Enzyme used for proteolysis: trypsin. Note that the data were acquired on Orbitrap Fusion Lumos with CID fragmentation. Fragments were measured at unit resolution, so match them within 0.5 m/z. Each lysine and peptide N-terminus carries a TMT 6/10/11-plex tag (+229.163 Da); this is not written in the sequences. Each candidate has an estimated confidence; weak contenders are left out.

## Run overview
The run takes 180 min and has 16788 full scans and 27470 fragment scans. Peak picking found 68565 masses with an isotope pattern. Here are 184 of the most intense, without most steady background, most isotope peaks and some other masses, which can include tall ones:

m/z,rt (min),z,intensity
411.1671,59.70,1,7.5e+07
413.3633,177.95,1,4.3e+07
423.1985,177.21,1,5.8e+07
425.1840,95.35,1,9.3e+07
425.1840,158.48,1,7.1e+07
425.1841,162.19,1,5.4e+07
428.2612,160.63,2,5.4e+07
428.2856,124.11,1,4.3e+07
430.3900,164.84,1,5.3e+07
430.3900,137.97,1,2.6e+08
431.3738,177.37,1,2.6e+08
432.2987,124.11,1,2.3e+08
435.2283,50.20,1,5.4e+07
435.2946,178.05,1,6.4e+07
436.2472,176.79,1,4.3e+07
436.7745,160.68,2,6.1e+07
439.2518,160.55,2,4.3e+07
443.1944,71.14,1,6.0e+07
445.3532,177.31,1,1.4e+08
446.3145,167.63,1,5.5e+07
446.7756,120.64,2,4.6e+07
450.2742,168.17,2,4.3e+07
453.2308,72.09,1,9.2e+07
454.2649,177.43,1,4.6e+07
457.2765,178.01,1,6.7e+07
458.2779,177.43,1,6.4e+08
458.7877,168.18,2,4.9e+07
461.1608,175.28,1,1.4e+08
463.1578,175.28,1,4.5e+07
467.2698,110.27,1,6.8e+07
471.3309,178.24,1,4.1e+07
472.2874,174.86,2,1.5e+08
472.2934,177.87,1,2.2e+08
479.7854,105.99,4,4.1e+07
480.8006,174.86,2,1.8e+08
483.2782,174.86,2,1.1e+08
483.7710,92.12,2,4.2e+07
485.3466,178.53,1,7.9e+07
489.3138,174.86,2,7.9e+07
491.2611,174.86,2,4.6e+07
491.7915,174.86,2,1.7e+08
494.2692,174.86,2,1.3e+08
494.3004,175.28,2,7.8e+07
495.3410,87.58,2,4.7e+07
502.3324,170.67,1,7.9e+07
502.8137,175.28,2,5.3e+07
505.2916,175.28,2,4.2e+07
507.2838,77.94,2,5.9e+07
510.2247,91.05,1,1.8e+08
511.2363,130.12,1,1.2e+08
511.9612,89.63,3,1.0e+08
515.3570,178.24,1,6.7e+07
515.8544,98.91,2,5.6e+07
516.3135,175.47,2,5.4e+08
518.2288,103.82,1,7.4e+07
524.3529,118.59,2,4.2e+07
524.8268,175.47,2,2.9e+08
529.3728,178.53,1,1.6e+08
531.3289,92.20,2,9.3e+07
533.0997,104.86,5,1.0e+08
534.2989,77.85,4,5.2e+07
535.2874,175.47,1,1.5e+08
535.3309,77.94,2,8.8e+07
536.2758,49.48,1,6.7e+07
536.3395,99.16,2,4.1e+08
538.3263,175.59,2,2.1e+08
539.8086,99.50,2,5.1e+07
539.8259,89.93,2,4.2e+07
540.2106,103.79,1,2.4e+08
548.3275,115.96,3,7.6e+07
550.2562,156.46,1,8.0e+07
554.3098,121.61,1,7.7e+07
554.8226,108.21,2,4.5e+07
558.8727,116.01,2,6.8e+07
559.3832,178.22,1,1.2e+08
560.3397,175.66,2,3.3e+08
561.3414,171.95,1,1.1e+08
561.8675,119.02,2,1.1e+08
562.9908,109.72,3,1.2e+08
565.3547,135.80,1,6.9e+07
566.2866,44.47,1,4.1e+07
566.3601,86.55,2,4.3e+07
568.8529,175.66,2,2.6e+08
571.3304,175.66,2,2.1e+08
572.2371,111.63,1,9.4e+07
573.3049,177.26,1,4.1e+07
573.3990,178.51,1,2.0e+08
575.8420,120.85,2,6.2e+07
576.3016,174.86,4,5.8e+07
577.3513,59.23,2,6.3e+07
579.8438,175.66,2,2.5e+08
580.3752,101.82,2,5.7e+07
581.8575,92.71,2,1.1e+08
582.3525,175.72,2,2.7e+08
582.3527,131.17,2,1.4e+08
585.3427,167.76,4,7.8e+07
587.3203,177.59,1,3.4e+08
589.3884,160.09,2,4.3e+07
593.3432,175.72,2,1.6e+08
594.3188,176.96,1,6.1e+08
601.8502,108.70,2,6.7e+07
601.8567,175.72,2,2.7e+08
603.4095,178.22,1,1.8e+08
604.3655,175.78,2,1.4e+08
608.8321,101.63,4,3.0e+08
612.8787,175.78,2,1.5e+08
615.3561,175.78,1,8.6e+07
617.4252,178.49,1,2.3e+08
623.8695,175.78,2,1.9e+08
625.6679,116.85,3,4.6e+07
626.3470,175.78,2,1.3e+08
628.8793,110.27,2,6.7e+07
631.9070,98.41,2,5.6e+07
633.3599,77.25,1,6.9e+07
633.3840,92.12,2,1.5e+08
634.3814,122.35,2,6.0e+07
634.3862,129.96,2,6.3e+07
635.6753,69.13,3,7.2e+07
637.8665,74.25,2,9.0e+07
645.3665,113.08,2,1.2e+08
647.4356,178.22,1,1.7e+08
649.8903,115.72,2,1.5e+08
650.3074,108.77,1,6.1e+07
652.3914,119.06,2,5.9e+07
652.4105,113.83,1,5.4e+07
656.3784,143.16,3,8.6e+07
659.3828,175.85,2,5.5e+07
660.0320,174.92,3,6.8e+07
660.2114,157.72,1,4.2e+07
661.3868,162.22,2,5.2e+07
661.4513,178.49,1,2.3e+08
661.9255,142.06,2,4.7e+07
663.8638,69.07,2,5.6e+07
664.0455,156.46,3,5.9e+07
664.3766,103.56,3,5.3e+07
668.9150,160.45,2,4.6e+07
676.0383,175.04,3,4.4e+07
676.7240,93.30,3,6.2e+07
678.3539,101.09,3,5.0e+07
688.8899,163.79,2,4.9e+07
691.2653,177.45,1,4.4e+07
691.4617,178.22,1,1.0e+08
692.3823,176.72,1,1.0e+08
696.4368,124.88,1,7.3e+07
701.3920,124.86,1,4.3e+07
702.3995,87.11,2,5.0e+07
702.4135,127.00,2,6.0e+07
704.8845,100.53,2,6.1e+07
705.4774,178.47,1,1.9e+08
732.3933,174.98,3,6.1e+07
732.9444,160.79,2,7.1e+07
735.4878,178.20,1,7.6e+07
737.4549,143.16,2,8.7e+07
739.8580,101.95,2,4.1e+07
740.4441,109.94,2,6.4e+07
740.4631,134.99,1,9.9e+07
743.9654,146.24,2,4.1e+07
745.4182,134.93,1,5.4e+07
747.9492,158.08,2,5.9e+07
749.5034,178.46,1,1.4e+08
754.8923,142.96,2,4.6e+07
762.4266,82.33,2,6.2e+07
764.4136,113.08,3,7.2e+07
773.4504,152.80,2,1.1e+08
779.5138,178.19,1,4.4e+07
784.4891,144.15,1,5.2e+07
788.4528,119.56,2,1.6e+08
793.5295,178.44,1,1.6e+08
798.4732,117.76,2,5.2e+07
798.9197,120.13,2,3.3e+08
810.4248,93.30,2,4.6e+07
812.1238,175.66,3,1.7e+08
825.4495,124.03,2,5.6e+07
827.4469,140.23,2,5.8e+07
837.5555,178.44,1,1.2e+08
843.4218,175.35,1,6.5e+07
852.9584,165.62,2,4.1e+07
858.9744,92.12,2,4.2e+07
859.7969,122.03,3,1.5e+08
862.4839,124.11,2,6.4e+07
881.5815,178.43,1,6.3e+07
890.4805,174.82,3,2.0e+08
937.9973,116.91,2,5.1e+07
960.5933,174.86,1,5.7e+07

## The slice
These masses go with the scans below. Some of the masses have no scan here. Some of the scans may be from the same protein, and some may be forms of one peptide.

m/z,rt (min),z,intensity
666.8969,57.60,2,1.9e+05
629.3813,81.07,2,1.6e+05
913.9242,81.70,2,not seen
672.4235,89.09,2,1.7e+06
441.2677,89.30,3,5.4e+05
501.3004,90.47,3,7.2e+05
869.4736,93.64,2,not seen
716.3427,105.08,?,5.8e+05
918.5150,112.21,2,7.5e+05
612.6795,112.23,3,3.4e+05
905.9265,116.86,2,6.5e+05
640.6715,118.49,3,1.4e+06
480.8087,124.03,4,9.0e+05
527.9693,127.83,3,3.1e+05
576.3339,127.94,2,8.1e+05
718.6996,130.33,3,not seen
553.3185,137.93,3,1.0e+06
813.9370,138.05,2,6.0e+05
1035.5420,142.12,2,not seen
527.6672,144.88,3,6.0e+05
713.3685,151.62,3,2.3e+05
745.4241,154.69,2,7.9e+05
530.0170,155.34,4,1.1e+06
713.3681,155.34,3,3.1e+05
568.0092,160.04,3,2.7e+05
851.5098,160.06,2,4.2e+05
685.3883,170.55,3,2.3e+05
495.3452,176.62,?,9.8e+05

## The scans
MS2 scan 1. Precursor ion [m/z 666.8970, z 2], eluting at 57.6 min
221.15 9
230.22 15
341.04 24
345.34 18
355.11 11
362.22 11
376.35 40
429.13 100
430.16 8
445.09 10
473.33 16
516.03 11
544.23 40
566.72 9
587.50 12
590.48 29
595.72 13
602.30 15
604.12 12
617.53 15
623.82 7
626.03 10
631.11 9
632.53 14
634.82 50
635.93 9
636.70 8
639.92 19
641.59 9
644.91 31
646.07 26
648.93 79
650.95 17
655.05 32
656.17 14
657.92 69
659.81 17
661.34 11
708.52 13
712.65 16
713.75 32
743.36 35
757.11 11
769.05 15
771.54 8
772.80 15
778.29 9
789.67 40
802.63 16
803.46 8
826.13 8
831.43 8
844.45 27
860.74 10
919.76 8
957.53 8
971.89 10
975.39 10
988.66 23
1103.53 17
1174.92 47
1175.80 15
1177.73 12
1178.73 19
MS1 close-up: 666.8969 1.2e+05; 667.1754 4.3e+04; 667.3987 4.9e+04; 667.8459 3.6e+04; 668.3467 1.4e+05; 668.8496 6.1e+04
Rank 1: DQAQATLK (prob. 99%)
Fragment assignments: b1 at 345.34, y1 at 376.35, b2 at 473.33, b3 at 544.23, y3 at 590.48, parent-H2O²⁺ at 657.92, y4 at 661.34, b5 at 743.36, y5-H2O at 771.54, y5 at 789.67, b6 at 844.45, y6 at 860.74, b7 at 957.53, y7 at 988.66

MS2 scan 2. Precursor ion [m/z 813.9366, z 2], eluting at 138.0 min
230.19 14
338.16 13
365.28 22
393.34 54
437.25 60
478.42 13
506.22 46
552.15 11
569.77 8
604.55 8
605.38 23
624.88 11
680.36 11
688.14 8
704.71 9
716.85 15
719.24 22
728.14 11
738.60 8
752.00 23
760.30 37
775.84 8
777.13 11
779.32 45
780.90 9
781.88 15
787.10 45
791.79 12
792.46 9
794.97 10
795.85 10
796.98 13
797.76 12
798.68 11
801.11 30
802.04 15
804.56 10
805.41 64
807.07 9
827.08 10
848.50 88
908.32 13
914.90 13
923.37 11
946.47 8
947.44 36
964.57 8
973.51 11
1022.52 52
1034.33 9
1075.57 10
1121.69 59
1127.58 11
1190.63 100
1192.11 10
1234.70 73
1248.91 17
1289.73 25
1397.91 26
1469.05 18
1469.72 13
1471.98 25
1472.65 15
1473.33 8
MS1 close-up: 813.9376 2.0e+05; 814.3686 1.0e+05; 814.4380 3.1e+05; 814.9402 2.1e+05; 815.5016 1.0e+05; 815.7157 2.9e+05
Rank 1: YIVNEVQDVYR (prob. 99%)
Fragment assignments: y2 at 338.16, a1 at 365.28, b1 at 393.34, y3 at 437.25, a2 at 478.42, b2 at 506.22, y4 at 552.15, b3 at 605.38, y5 at 680.36, b4 at 719.24, y6 at 779.32, parent-H2O²⁺ at 805.41, b5 at 848.50, y7 at 908.32, b6 at 947.44, y8 at 1022.52, b7 at 1075.57, y9 at 1121.69, b8 at 1190.63, y10 at 1234.70, b9 at 1289.73

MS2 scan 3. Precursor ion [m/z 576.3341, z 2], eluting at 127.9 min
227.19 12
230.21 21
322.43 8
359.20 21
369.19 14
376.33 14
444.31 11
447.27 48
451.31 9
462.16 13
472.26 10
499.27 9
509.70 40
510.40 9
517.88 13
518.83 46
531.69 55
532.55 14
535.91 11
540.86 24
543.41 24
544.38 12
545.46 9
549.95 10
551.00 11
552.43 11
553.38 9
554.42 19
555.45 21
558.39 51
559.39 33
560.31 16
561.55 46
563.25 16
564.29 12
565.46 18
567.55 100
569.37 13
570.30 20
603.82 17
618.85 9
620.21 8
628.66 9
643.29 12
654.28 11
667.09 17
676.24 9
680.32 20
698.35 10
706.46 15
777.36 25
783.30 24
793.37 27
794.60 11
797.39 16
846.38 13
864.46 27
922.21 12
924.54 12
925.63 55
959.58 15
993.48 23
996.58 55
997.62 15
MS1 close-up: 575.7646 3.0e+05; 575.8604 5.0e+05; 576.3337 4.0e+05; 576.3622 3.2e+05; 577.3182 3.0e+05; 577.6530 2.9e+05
Rank 1: EYTGLALR (prob. 30%)
Fragment assignments: b1 or y3 at 359.20, y4 at 472.26, parent-H2O²⁺ at 567.55, b4 at 680.32, b5 or y7 at 793.37, b6-H2O at 846.38, b6 at 864.46, b7-H2O at 959.58

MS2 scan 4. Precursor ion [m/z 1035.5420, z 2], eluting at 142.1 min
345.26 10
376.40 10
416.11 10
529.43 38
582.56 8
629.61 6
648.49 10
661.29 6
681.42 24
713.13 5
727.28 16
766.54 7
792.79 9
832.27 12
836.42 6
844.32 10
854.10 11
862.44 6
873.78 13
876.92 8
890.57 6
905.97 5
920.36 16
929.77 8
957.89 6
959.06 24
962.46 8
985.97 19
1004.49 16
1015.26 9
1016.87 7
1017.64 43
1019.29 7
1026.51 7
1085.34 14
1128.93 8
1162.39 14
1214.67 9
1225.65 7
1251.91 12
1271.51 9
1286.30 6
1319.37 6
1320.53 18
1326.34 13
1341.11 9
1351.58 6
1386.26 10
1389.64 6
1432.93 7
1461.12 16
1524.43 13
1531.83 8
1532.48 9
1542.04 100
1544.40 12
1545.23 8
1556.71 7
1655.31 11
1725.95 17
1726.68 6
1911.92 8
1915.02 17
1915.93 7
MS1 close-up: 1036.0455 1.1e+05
Rank 1: DALPTEEEQFAAYK (prob. 99%)
Fragment assignments: b1 at 345.26, y1 at 376.40, b2 at 416.11, b3 at 529.43, y4 at 681.42, b5 at 727.28, parent-H2O²⁺ at 1026.51, y8 at 1214.67, b9-NH3 at 1225.65, b10 at 1389.64, a11 at 1432.93, b12 at 1531.83, y11 at 1542.04, y13 at 1725.95

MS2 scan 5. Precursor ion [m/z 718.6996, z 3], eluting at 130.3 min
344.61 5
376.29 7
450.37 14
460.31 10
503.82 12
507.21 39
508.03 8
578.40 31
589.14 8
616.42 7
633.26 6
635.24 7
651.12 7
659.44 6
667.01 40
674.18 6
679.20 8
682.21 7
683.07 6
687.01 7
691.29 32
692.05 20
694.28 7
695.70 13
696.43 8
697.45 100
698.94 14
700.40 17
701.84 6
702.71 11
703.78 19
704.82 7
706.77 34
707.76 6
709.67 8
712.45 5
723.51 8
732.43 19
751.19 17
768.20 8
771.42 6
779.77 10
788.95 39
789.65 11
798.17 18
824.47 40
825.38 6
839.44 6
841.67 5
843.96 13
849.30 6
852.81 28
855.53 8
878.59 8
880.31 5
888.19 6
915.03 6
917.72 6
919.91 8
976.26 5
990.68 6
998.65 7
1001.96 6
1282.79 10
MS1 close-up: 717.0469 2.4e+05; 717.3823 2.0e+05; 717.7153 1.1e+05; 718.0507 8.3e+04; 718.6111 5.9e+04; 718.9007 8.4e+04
Rank 1: VFM(ox)QPASEGTGIIAGGAM(ox)R (prob. 90%)
Fragment assignments: y4 at 450.37, b6²⁺ at 460.31, b7²⁺ at 503.82, y5 at 507.21, y5 13C at 508.03, y6 at 578.40, b11-H2O²⁺ at 667.01, y7 at 691.29, y15²⁺ at 702.71, b12²⁺ at 732.43, b4 at 751.19, b13²⁺ at 788.95, b14²⁺ at 824.47, b15-H2O²⁺ at 843.96, b15²⁺ at 852.81, b18²⁺ at 990.68

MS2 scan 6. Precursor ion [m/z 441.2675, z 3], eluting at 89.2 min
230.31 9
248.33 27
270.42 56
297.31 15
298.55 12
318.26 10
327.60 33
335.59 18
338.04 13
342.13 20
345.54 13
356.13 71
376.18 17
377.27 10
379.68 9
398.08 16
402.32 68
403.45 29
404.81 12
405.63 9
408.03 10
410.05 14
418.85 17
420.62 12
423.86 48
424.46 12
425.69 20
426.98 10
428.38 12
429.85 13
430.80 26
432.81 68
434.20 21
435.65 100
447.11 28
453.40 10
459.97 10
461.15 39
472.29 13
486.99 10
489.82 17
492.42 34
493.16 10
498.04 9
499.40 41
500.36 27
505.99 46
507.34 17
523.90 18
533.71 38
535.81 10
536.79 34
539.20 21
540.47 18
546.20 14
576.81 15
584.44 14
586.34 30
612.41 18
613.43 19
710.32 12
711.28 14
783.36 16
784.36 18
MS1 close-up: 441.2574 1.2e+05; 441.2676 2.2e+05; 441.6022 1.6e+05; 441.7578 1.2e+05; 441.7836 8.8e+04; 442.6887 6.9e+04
Rank 1: VVALGGGHGLGR (prob. 99%)
Fragment assignments: y5²⁺ at 270.42, y7²⁺ at 327.60, y8²⁺ at 356.13, y4 at 402.32, b2 at 428.38, parent-H2O³⁺ at 435.65, b8²⁺ at 461.15, b3 at 499.40, y5 at 539.20, b10²⁺ at 546.20, b4 at 612.41, y8 at 710.32

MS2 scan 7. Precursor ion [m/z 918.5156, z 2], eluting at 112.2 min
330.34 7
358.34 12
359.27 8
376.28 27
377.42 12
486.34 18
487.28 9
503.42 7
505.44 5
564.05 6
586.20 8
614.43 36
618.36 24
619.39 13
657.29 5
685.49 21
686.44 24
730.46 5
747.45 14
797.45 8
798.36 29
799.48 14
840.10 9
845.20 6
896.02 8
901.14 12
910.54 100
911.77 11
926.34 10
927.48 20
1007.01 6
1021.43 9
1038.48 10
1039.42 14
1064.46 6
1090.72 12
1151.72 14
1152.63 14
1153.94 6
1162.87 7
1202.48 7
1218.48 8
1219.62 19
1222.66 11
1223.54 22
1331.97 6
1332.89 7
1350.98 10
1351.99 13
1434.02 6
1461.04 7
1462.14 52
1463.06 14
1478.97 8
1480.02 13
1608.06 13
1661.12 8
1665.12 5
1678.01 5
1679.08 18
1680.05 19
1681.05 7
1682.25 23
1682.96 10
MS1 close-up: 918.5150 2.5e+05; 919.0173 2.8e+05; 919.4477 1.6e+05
Rank 1: QQQALQYELEK (prob. 99%)
Fragment assignments: a1 at 330.34, b1 or y1-H2O at 358.34, y1 at 376.28, b2 at 486.34, y2 at 505.44, b3 at 614.43, y3 at 618.36, a4 at 657.29, b4 at 685.49, y4-NH3 at 730.46, y4 at 747.45, b5 at 798.36, b5 13C at 799.48, y5 at 910.54, y6 at 1038.48, y7 at 1151.72, y8 at 1222.66, y9-H2O at 1332.89, y10 at 1478.97

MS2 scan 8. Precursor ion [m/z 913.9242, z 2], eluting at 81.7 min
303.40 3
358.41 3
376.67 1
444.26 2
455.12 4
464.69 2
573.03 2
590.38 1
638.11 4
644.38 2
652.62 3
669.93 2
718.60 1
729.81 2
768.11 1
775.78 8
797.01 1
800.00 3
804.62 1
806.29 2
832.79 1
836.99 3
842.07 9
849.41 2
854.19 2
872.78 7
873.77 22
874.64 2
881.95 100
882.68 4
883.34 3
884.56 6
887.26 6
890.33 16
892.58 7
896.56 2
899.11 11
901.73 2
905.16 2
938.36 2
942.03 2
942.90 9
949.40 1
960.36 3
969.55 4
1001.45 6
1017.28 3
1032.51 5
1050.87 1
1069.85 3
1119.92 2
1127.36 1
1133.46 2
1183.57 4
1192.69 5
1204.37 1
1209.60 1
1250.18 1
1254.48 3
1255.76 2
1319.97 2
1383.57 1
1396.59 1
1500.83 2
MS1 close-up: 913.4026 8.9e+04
Rank 1: VDEAGFEAAM(ox)EEQR (prob. 90%)
Fragment assignments: y2 at 303.40, b4 at 644.38, y10 at 1183.57, y11 at 1254.48

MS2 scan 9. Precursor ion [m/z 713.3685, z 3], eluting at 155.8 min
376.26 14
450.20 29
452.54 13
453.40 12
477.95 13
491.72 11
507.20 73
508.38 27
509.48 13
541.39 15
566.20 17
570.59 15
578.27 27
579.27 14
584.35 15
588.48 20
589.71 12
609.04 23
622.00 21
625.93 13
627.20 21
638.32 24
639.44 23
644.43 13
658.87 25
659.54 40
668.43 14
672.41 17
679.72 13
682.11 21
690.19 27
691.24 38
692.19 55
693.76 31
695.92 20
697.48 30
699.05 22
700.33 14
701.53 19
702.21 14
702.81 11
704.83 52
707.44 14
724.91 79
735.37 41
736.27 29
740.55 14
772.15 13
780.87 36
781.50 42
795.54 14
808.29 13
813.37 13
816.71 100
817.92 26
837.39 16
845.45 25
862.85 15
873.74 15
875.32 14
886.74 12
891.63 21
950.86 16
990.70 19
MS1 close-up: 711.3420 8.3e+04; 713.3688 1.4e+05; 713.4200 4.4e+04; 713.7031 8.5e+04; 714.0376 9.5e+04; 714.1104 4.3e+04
Relative to scan 5, this peptide measures about 15.99 Da lighter. The peaks in common include scan 5's y4, y5, y6 and y7. Shifted by that mass, divided by the ion's charge: that scan's b4 to 735.37, b13²⁺ to 780.87, b14²⁺ to 816.71.
Rank 1: VFMQPASEGTGIIAGGAM(ox)R (prob. 90%)
Fragment assignments: y4 at 450.20, y5 at 507.20, y5 13C at 508.38, y6 at 578.27, y6 13C at 579.27, y7 at 691.24, b4 at 735.37, b13²⁺ at 780.87, b14²⁺ at 816.71

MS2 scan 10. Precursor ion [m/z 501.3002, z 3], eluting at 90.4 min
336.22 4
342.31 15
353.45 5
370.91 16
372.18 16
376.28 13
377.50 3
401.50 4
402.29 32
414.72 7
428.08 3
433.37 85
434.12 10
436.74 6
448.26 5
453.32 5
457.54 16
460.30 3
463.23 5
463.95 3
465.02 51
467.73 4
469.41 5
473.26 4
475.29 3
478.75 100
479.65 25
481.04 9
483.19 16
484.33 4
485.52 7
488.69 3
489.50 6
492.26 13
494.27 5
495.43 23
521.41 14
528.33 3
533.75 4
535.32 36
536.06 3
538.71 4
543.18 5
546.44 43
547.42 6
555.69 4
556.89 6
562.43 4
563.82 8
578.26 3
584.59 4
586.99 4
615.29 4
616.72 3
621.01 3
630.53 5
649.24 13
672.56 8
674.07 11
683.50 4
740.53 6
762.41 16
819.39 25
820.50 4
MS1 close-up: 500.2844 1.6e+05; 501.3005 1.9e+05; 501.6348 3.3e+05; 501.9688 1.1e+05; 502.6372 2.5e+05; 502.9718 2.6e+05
Rank 1: YGQAIGHIGK (prob. 99%)
Fragment assignments: y4²⁺ at 342.31, y5²⁺ or y9³⁺ at 370.91, y1 at 376.28, y2 at 433.37, b7²⁺ at 478.75, parent-H2O³⁺ at 495.43, b8²⁺ at 535.32, y3 at 546.44, y3 13C at 547.42, b3 at 578.26, b4 at 649.24, y4 at 683.50, y5 at 740.53, b5 at 762.41, b6 at 819.39, b6 13C at 820.50

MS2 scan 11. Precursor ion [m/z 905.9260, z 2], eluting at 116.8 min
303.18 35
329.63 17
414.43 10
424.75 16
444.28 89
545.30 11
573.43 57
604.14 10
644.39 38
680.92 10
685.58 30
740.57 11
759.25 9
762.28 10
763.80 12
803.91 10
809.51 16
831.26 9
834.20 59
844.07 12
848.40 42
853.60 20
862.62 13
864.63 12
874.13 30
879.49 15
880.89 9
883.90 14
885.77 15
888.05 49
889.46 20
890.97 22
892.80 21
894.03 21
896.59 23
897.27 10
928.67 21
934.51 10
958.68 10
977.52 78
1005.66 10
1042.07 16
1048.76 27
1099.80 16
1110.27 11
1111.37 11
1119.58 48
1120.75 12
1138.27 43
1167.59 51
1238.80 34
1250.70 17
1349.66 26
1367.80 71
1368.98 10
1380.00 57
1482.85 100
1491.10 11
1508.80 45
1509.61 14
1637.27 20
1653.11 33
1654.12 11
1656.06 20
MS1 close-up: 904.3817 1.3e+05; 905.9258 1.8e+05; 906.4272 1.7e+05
Compared with scan 8, the neutral mass is about 16.00 Da lighter. The peaks in common include that scan's b4 and y2. Shifted by that mass: scan 8's y10 to 1167.59, y11 to 1238.80.
Rank 1: VDEAGFEAAMEEQR (prob. 99%)
Fragment assignments: y2 at 303.18, b2 at 444.28, a3 at 545.30, b3 at 573.43, b4 at 644.39, y7 at 834.20, b6 at 848.40, parent-H2O²⁺ at 897.27, b7 at 977.52, b8 at 1048.76, b9 at 1119.58, b9 13C at 1120.75, y10 at 1167.59, y11 at 1238.80, b10 at 1250.70, y12-H2O at 1349.66, y12 at 1367.80, y12 13C at 1368.98, y13 at 1482.85, b12 at 1508.80, b12 13C at 1509.61

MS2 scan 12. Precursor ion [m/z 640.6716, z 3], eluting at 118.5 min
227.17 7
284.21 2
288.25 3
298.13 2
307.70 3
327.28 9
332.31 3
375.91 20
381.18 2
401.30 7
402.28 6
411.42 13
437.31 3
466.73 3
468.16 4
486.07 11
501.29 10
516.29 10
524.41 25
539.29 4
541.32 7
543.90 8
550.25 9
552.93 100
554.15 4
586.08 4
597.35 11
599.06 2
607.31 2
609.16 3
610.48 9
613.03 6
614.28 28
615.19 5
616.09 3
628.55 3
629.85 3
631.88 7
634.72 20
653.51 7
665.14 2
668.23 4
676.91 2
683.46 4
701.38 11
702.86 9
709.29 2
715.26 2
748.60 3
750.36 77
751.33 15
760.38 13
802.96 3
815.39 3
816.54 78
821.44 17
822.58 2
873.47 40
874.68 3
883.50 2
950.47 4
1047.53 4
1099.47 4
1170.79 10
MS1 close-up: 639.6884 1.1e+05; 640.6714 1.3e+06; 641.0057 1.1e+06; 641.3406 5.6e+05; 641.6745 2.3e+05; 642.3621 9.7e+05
Rank 1: GDVISDGPEAPHDILR (prob. 99%)
Fragment assignments: y2 at 288.25, y5²⁺ at 327.28, y6²⁺ at 375.91, y3 at 401.30, y7²⁺ at 411.42, b8²⁺ at 486.07, b3 at 501.29, y4 at 516.29, y9²⁺ at 524.41, b9²⁺ at 550.25, y10²⁺ at 552.93, b4-NH3 at 597.35, y11²⁺ at 610.48, b4 at 614.28, b4 13C at 615.19, y5 at 653.51, b5-H2O at 683.46, b5 at 701.38, b12²⁺ at 702.86, y6 at 750.36, y6 13C at 751.33, b13²⁺ or y14²⁺ at 760.38, b6 at 816.54, y7 at 821.44, y7 13C at 822.58, b7 or b15²⁺ at 873.47, y8 at 950.47, y9 at 1047.53, b9 at 1099.47

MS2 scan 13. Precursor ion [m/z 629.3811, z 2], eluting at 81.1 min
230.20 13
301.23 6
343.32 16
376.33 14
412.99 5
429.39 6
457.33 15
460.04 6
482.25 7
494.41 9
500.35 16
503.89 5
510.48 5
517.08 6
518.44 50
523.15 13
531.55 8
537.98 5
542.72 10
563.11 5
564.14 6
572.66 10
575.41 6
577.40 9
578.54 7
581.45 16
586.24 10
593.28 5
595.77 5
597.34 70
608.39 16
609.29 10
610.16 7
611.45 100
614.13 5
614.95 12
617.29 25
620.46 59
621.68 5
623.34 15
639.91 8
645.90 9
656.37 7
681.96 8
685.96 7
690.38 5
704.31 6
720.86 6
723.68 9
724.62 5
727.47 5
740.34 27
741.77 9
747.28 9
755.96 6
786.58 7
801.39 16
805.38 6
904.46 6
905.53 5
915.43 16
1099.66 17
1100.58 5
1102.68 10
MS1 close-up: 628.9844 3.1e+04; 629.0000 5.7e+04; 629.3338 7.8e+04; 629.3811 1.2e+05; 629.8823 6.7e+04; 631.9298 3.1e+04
Rank 1: LNPADAAK (prob. 65%)
Fragment assignments: b1 at 343.32, y1 at 376.33, b2 at 457.33, y3-H2O at 500.35, y3 at 518.44, b4-NH3 at 608.39, parent-H2O²⁺ at 620.46, y5 at 704.31, b5 at 740.34, y6 at 801.39, y7 at 915.43

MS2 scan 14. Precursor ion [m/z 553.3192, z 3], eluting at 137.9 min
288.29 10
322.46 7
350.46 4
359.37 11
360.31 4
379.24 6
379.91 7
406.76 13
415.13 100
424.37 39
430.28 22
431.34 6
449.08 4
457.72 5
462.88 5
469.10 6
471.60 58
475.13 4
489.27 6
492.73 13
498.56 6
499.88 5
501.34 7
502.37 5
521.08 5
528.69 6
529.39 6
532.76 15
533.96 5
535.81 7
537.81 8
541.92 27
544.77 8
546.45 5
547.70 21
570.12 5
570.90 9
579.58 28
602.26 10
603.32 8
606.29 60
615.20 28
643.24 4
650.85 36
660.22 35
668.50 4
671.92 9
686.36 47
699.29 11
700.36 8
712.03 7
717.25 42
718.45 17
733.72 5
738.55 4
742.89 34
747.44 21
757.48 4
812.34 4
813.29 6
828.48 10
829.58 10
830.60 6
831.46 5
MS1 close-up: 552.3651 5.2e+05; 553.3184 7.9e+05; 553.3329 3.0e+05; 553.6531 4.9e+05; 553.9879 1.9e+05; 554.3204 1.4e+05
Rank 1: FLNLIAGEPDIAR (prob. 35%)
Fragment assignments: y3 at 359.37, y7²⁺ at 379.24, y8²⁺ at 415.13, y9²⁺ at 471.60, parent-H2O³⁺ at 547.70, b10²⁺ at 650.85, b4 at 717.25, b4 13C at 718.45, b12²⁺ at 742.89, y7 at 757.48, y8 at 828.48

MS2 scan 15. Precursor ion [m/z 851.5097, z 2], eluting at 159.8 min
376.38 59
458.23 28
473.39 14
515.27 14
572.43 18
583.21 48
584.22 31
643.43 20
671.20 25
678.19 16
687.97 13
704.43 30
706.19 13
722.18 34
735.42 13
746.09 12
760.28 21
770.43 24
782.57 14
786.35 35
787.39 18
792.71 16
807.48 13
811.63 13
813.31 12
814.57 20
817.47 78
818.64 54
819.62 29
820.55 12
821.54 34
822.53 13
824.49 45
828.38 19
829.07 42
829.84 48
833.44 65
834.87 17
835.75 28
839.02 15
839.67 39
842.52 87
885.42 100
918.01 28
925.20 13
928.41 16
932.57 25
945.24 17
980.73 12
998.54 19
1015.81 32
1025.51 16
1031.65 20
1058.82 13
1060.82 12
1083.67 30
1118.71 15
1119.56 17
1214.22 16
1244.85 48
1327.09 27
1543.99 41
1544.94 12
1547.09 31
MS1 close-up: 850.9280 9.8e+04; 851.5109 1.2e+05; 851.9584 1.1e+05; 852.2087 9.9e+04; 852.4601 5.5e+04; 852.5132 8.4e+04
Rank 1: VEGGVVDLNTLK (prob. 99%)
Fragment assignments: y1 at 376.38, b2 at 458.23, b3 at 515.27, b4 or y3-H2O at 572.43, a5 at 643.43, y4 at 704.43, b6 at 770.43, y5 at 817.47, parent-H2O²⁺ at 842.52, b7 at 885.42, y6 at 932.57, b8 at 998.54, y7 at 1031.65, y10 at 1244.85

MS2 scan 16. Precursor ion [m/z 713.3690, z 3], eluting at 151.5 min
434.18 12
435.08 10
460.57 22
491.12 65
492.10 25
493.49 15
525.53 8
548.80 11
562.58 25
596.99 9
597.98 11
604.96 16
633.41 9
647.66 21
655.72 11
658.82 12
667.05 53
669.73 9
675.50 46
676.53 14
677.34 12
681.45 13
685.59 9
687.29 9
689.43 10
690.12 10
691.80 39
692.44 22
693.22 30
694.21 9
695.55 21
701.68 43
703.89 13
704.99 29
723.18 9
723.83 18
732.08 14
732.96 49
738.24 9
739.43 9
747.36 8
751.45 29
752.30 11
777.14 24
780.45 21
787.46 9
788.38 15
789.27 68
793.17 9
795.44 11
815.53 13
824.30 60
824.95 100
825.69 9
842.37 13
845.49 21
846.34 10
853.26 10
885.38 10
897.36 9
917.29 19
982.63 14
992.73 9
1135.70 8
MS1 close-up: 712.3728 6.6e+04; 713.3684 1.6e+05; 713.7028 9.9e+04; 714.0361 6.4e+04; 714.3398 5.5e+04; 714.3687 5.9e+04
Relative to scan 5, the neutral mass is about 15.99 Da lighter. Shared peaks include that scan's b4, b13²⁺, b14²⁺ and b15²⁺. Shifted by that mass, divided by the ion's charge: scan 5's b18²⁺ to 982.63, y4 to 434.18, y5 to 491.12, y7 to 675.50.
Rank 1: VFM(ox)QPASEGTGIIAGGAMR (prob. 90%)
Fragment assignments: y4 at 434.18, y5 at 491.12, y5 13C at 492.10, b9²⁺ at 596.99, b10²⁺ at 647.66, b11-H2O²⁺ at 667.05, y7 at 675.50, y7 13C at 676.53, b4 at 751.45, b4 13C at 752.30, y8 at 788.38, b13²⁺ at 789.27, b14²⁺ at 824.30, y9 at 845.49, y9 13C at 846.34, b15²⁺ at 853.26, b17²⁺ at 917.29, b18²⁺ at 982.63, b8 at 1135.70

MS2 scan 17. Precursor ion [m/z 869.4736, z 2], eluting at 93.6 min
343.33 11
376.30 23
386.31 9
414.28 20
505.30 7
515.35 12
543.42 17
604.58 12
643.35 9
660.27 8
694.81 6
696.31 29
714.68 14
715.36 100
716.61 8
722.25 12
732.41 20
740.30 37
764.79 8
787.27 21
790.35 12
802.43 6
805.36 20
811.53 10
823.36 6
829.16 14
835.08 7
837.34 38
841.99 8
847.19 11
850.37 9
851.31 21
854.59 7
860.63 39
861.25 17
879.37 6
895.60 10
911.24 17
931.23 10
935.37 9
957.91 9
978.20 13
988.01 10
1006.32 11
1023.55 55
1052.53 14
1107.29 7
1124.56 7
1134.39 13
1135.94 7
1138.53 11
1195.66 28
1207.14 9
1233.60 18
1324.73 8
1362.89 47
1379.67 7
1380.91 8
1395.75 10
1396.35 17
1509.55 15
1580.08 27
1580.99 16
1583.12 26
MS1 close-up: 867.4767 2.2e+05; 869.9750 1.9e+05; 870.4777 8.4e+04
Rank 1: LAEGDYQQVEK (prob. 99%)
Fragment assignments: b1 at 343.33, y1 at 376.30, a2 at 386.31, b2 at 414.28, y2 at 505.30, a3 at 515.35, b3 at 543.42, b5 at 715.36, y4 at 732.41, y6 at 1023.55, y7 at 1138.53, y8 at 1195.66, b9 at 1233.60, y9 at 1324.73, y10 at 1395.75

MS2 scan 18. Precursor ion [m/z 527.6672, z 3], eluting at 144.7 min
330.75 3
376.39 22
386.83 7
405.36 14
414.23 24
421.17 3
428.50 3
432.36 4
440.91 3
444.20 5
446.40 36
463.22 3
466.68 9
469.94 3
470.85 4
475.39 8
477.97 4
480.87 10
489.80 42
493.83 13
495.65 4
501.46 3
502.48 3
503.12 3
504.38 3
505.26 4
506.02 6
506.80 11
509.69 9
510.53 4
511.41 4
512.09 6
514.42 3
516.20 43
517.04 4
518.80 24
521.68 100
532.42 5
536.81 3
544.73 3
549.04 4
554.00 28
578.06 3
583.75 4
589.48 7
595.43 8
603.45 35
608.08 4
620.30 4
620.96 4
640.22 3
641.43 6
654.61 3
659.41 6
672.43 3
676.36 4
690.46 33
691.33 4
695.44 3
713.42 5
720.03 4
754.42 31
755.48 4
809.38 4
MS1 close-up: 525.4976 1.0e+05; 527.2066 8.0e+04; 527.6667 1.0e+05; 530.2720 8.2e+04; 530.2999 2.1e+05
Rank 1: ALNLLHSAGVK (prob. 99%)
Fragment assignments: y1 at 376.39, y6-H2O²⁺ at 405.36, b2 or y6²⁺ at 414.23, b6²⁺ at 446.40, y7²⁺ at 470.85, y2 at 475.39, b7-H2O²⁺ at 480.87, b7²⁺ at 489.80, y8-NH3²⁺ or y8-H2O²⁺ at 518.80, parent-H2O³⁺ at 521.68, y3 at 532.42, b9²⁺ at 554.00, y4 at 603.45, b4 at 641.43, y5 at 690.46, y5 13C at 691.33, b5 at 754.42, b5 13C at 755.48

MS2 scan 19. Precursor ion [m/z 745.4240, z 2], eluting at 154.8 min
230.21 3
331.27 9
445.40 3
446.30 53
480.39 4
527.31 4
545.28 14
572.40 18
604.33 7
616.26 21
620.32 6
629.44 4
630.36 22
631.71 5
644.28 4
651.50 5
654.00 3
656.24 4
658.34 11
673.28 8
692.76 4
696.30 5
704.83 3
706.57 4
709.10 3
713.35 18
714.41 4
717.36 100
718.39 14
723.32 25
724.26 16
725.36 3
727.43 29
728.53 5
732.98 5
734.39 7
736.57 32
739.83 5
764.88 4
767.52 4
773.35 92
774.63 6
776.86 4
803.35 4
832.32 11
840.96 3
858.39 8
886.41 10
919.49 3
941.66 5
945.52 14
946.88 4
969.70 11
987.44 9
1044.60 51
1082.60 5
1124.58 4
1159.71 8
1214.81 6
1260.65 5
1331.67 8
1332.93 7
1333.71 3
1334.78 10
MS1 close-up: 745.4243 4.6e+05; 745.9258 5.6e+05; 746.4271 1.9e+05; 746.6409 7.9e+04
Rank 1: TDVLDLTINTR (prob. 99%)
Fragment assignments: b1 at 331.27, b2 at 446.30, b3-H2O at 527.31, b3 at 545.28, y5 at 604.33, a4 at 630.36, b4 at 658.34, y6 at 717.36, y6 13C at 718.39, parent-H2O²⁺ at 736.57, b5 at 773.35, y7 at 832.32, b6 at 886.41, y8 at 945.52, b7 at 987.44, y9 at 1044.60, b8-H2O at 1082.60, y10 at 1159.71

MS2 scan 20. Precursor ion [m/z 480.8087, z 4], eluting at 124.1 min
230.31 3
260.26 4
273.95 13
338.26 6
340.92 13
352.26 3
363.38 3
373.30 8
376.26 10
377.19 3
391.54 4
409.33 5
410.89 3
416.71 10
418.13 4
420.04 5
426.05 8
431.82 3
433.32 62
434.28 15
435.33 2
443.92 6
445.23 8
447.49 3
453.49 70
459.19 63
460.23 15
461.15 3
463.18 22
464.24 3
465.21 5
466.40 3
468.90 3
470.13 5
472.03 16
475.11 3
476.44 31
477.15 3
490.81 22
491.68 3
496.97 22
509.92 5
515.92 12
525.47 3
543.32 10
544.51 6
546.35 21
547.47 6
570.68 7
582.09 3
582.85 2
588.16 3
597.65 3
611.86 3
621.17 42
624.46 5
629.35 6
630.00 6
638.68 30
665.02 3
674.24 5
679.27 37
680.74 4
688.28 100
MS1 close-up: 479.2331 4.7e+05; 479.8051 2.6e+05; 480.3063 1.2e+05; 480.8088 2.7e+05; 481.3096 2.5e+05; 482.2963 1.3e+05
Rank 1: VTIHTARPGIVIGK (prob. 95%)
Fragment assignments: y3²⁺ at 273.95, b4²⁺ at 340.92, y1 at 376.26, y1 13C at 377.19, y2 at 433.32, y2 13C at 434.28, b11³⁺ at 459.19, parent-H2O⁴⁺ at 476.44, b13³⁺ at 515.92, b3 at 543.32, y3 at 546.35, y3 13C at 547.47, y10²⁺ at 621.17, b10²⁺ at 638.68, b11²⁺ at 688.28

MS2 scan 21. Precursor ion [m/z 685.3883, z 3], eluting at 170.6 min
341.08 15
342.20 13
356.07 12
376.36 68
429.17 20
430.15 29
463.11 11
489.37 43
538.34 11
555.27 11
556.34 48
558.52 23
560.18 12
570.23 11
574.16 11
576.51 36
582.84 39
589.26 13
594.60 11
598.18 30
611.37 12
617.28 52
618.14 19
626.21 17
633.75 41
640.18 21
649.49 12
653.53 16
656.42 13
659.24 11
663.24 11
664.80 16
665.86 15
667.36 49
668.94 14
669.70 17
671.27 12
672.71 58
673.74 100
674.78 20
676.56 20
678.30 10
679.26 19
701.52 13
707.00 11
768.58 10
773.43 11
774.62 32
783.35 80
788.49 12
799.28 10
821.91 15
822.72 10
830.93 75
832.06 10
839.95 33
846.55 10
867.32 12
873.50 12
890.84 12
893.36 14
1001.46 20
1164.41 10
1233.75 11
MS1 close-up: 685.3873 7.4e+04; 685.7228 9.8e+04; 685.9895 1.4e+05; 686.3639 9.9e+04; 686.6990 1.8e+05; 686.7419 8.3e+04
Rank 1: TINSQLDYSLNSLK (prob. 99%)
Fragment assignments: y1 at 376.36, y2 at 489.37, b3 at 558.52, y3 at 576.51, b8²⁺ at 582.84, b5 at 773.43, b12-H2O²⁺ at 774.62, b12²⁺ at 783.35, b13-H2O²⁺ at 830.93, b13²⁺ at 839.95, b7 at 1001.46, b9-H2O at 1233.75

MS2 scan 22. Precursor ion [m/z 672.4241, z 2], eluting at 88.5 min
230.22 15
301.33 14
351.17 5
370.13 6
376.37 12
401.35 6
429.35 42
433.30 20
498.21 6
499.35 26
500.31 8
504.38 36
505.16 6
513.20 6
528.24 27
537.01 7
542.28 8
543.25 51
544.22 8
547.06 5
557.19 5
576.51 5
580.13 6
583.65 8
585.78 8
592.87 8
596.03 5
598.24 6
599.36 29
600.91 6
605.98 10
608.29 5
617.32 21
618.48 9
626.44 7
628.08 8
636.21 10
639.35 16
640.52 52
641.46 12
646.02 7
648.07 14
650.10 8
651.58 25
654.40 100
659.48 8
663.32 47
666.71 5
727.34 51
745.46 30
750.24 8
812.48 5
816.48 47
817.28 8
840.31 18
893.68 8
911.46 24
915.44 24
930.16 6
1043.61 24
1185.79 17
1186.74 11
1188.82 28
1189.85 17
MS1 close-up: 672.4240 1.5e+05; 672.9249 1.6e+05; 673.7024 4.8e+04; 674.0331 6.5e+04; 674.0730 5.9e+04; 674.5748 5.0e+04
Rank 1: AQVAQIAGK (prob. 99%)
Fragment assignments: b1 at 301.33, y1 at 376.37, a2 at 401.35, b2 at 429.35, y2 at 433.30, y3 at 504.38, b3 at 528.24, b4 at 599.36, y4 at 617.32, y4 13C at 618.48, parent-H2O²⁺ at 663.32, b5 at 727.34, y5 at 745.46, a6 at 812.48, y6 at 816.48, b6 at 840.31, b7-H2O at 893.68, b7 at 911.46, y7 at 915.44, y8 at 1043.61

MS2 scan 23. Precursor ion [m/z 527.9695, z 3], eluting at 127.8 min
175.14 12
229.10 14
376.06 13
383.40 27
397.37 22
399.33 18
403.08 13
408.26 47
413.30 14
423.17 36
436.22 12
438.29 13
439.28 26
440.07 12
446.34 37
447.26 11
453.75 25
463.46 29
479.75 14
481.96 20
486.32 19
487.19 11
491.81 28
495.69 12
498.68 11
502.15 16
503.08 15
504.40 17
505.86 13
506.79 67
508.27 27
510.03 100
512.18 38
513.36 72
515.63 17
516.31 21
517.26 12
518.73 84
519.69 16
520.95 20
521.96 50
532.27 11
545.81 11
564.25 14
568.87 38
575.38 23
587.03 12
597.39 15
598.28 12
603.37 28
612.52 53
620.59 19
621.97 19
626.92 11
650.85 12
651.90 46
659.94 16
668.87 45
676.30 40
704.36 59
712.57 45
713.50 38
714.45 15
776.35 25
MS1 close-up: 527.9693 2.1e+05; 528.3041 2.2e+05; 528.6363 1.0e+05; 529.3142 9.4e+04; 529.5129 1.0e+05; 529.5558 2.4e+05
Rank 1: RYPFLTESLAR (prob. 99%)
Fragment assignments: y1 at 175.14, b4²⁺ at 397.37, y4 at 446.34, y4 13C at 447.26, b5²⁺ at 453.75, b6²⁺ at 504.40, parent-H2O³⁺ at 521.96, b2-NH3 at 532.27, b7²⁺ at 568.87, y5 at 575.38, b8²⁺ at 612.52, b9²⁺ at 668.87, y6 at 676.30, b10²⁺ at 704.36

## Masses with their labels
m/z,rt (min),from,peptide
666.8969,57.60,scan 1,DQAQATLK
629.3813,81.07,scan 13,LNPADAAK (uncertain)
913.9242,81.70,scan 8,VDEAGFEAAM(ox)EEQR
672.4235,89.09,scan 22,AQVAQIAGK
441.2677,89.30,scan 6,VVALGGGHGLGR
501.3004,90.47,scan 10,YGQAIGHIGK
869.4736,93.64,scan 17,LAEGDYQQVEK
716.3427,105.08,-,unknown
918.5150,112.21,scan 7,QQQALQYELEK
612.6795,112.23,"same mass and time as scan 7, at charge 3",QQQALQYELEK
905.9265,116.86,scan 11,VDEAGFEAAMEEQR
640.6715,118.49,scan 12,GDVISDGPEAPHDILR
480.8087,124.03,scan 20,VTIHTARPGIVIGK
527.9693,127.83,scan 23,RYPFLTESLAR
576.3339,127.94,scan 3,EYTGLALR (only a guess)
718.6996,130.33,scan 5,VFM(ox)QPASEGTGIIAGGAM(ox)R
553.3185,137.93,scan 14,FLNLIAGEPDIAR (only a guess)
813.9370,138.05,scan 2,YIVNEVQDVYR
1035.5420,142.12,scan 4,DALPTEEEQFAAYK
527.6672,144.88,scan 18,ALNLLHSAGVK
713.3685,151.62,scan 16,VFM(ox)QPASEGTGIIAGGAMR
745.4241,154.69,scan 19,TDVLDLTINTR
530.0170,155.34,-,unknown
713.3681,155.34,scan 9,VFMQPASEGTGIIAGGAM(ox)R
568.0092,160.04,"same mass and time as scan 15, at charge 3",VEGGVVDLNTLK
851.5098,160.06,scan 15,VEGGVVDLNTLK
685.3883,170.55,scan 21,TINSQLDYSLNSLK
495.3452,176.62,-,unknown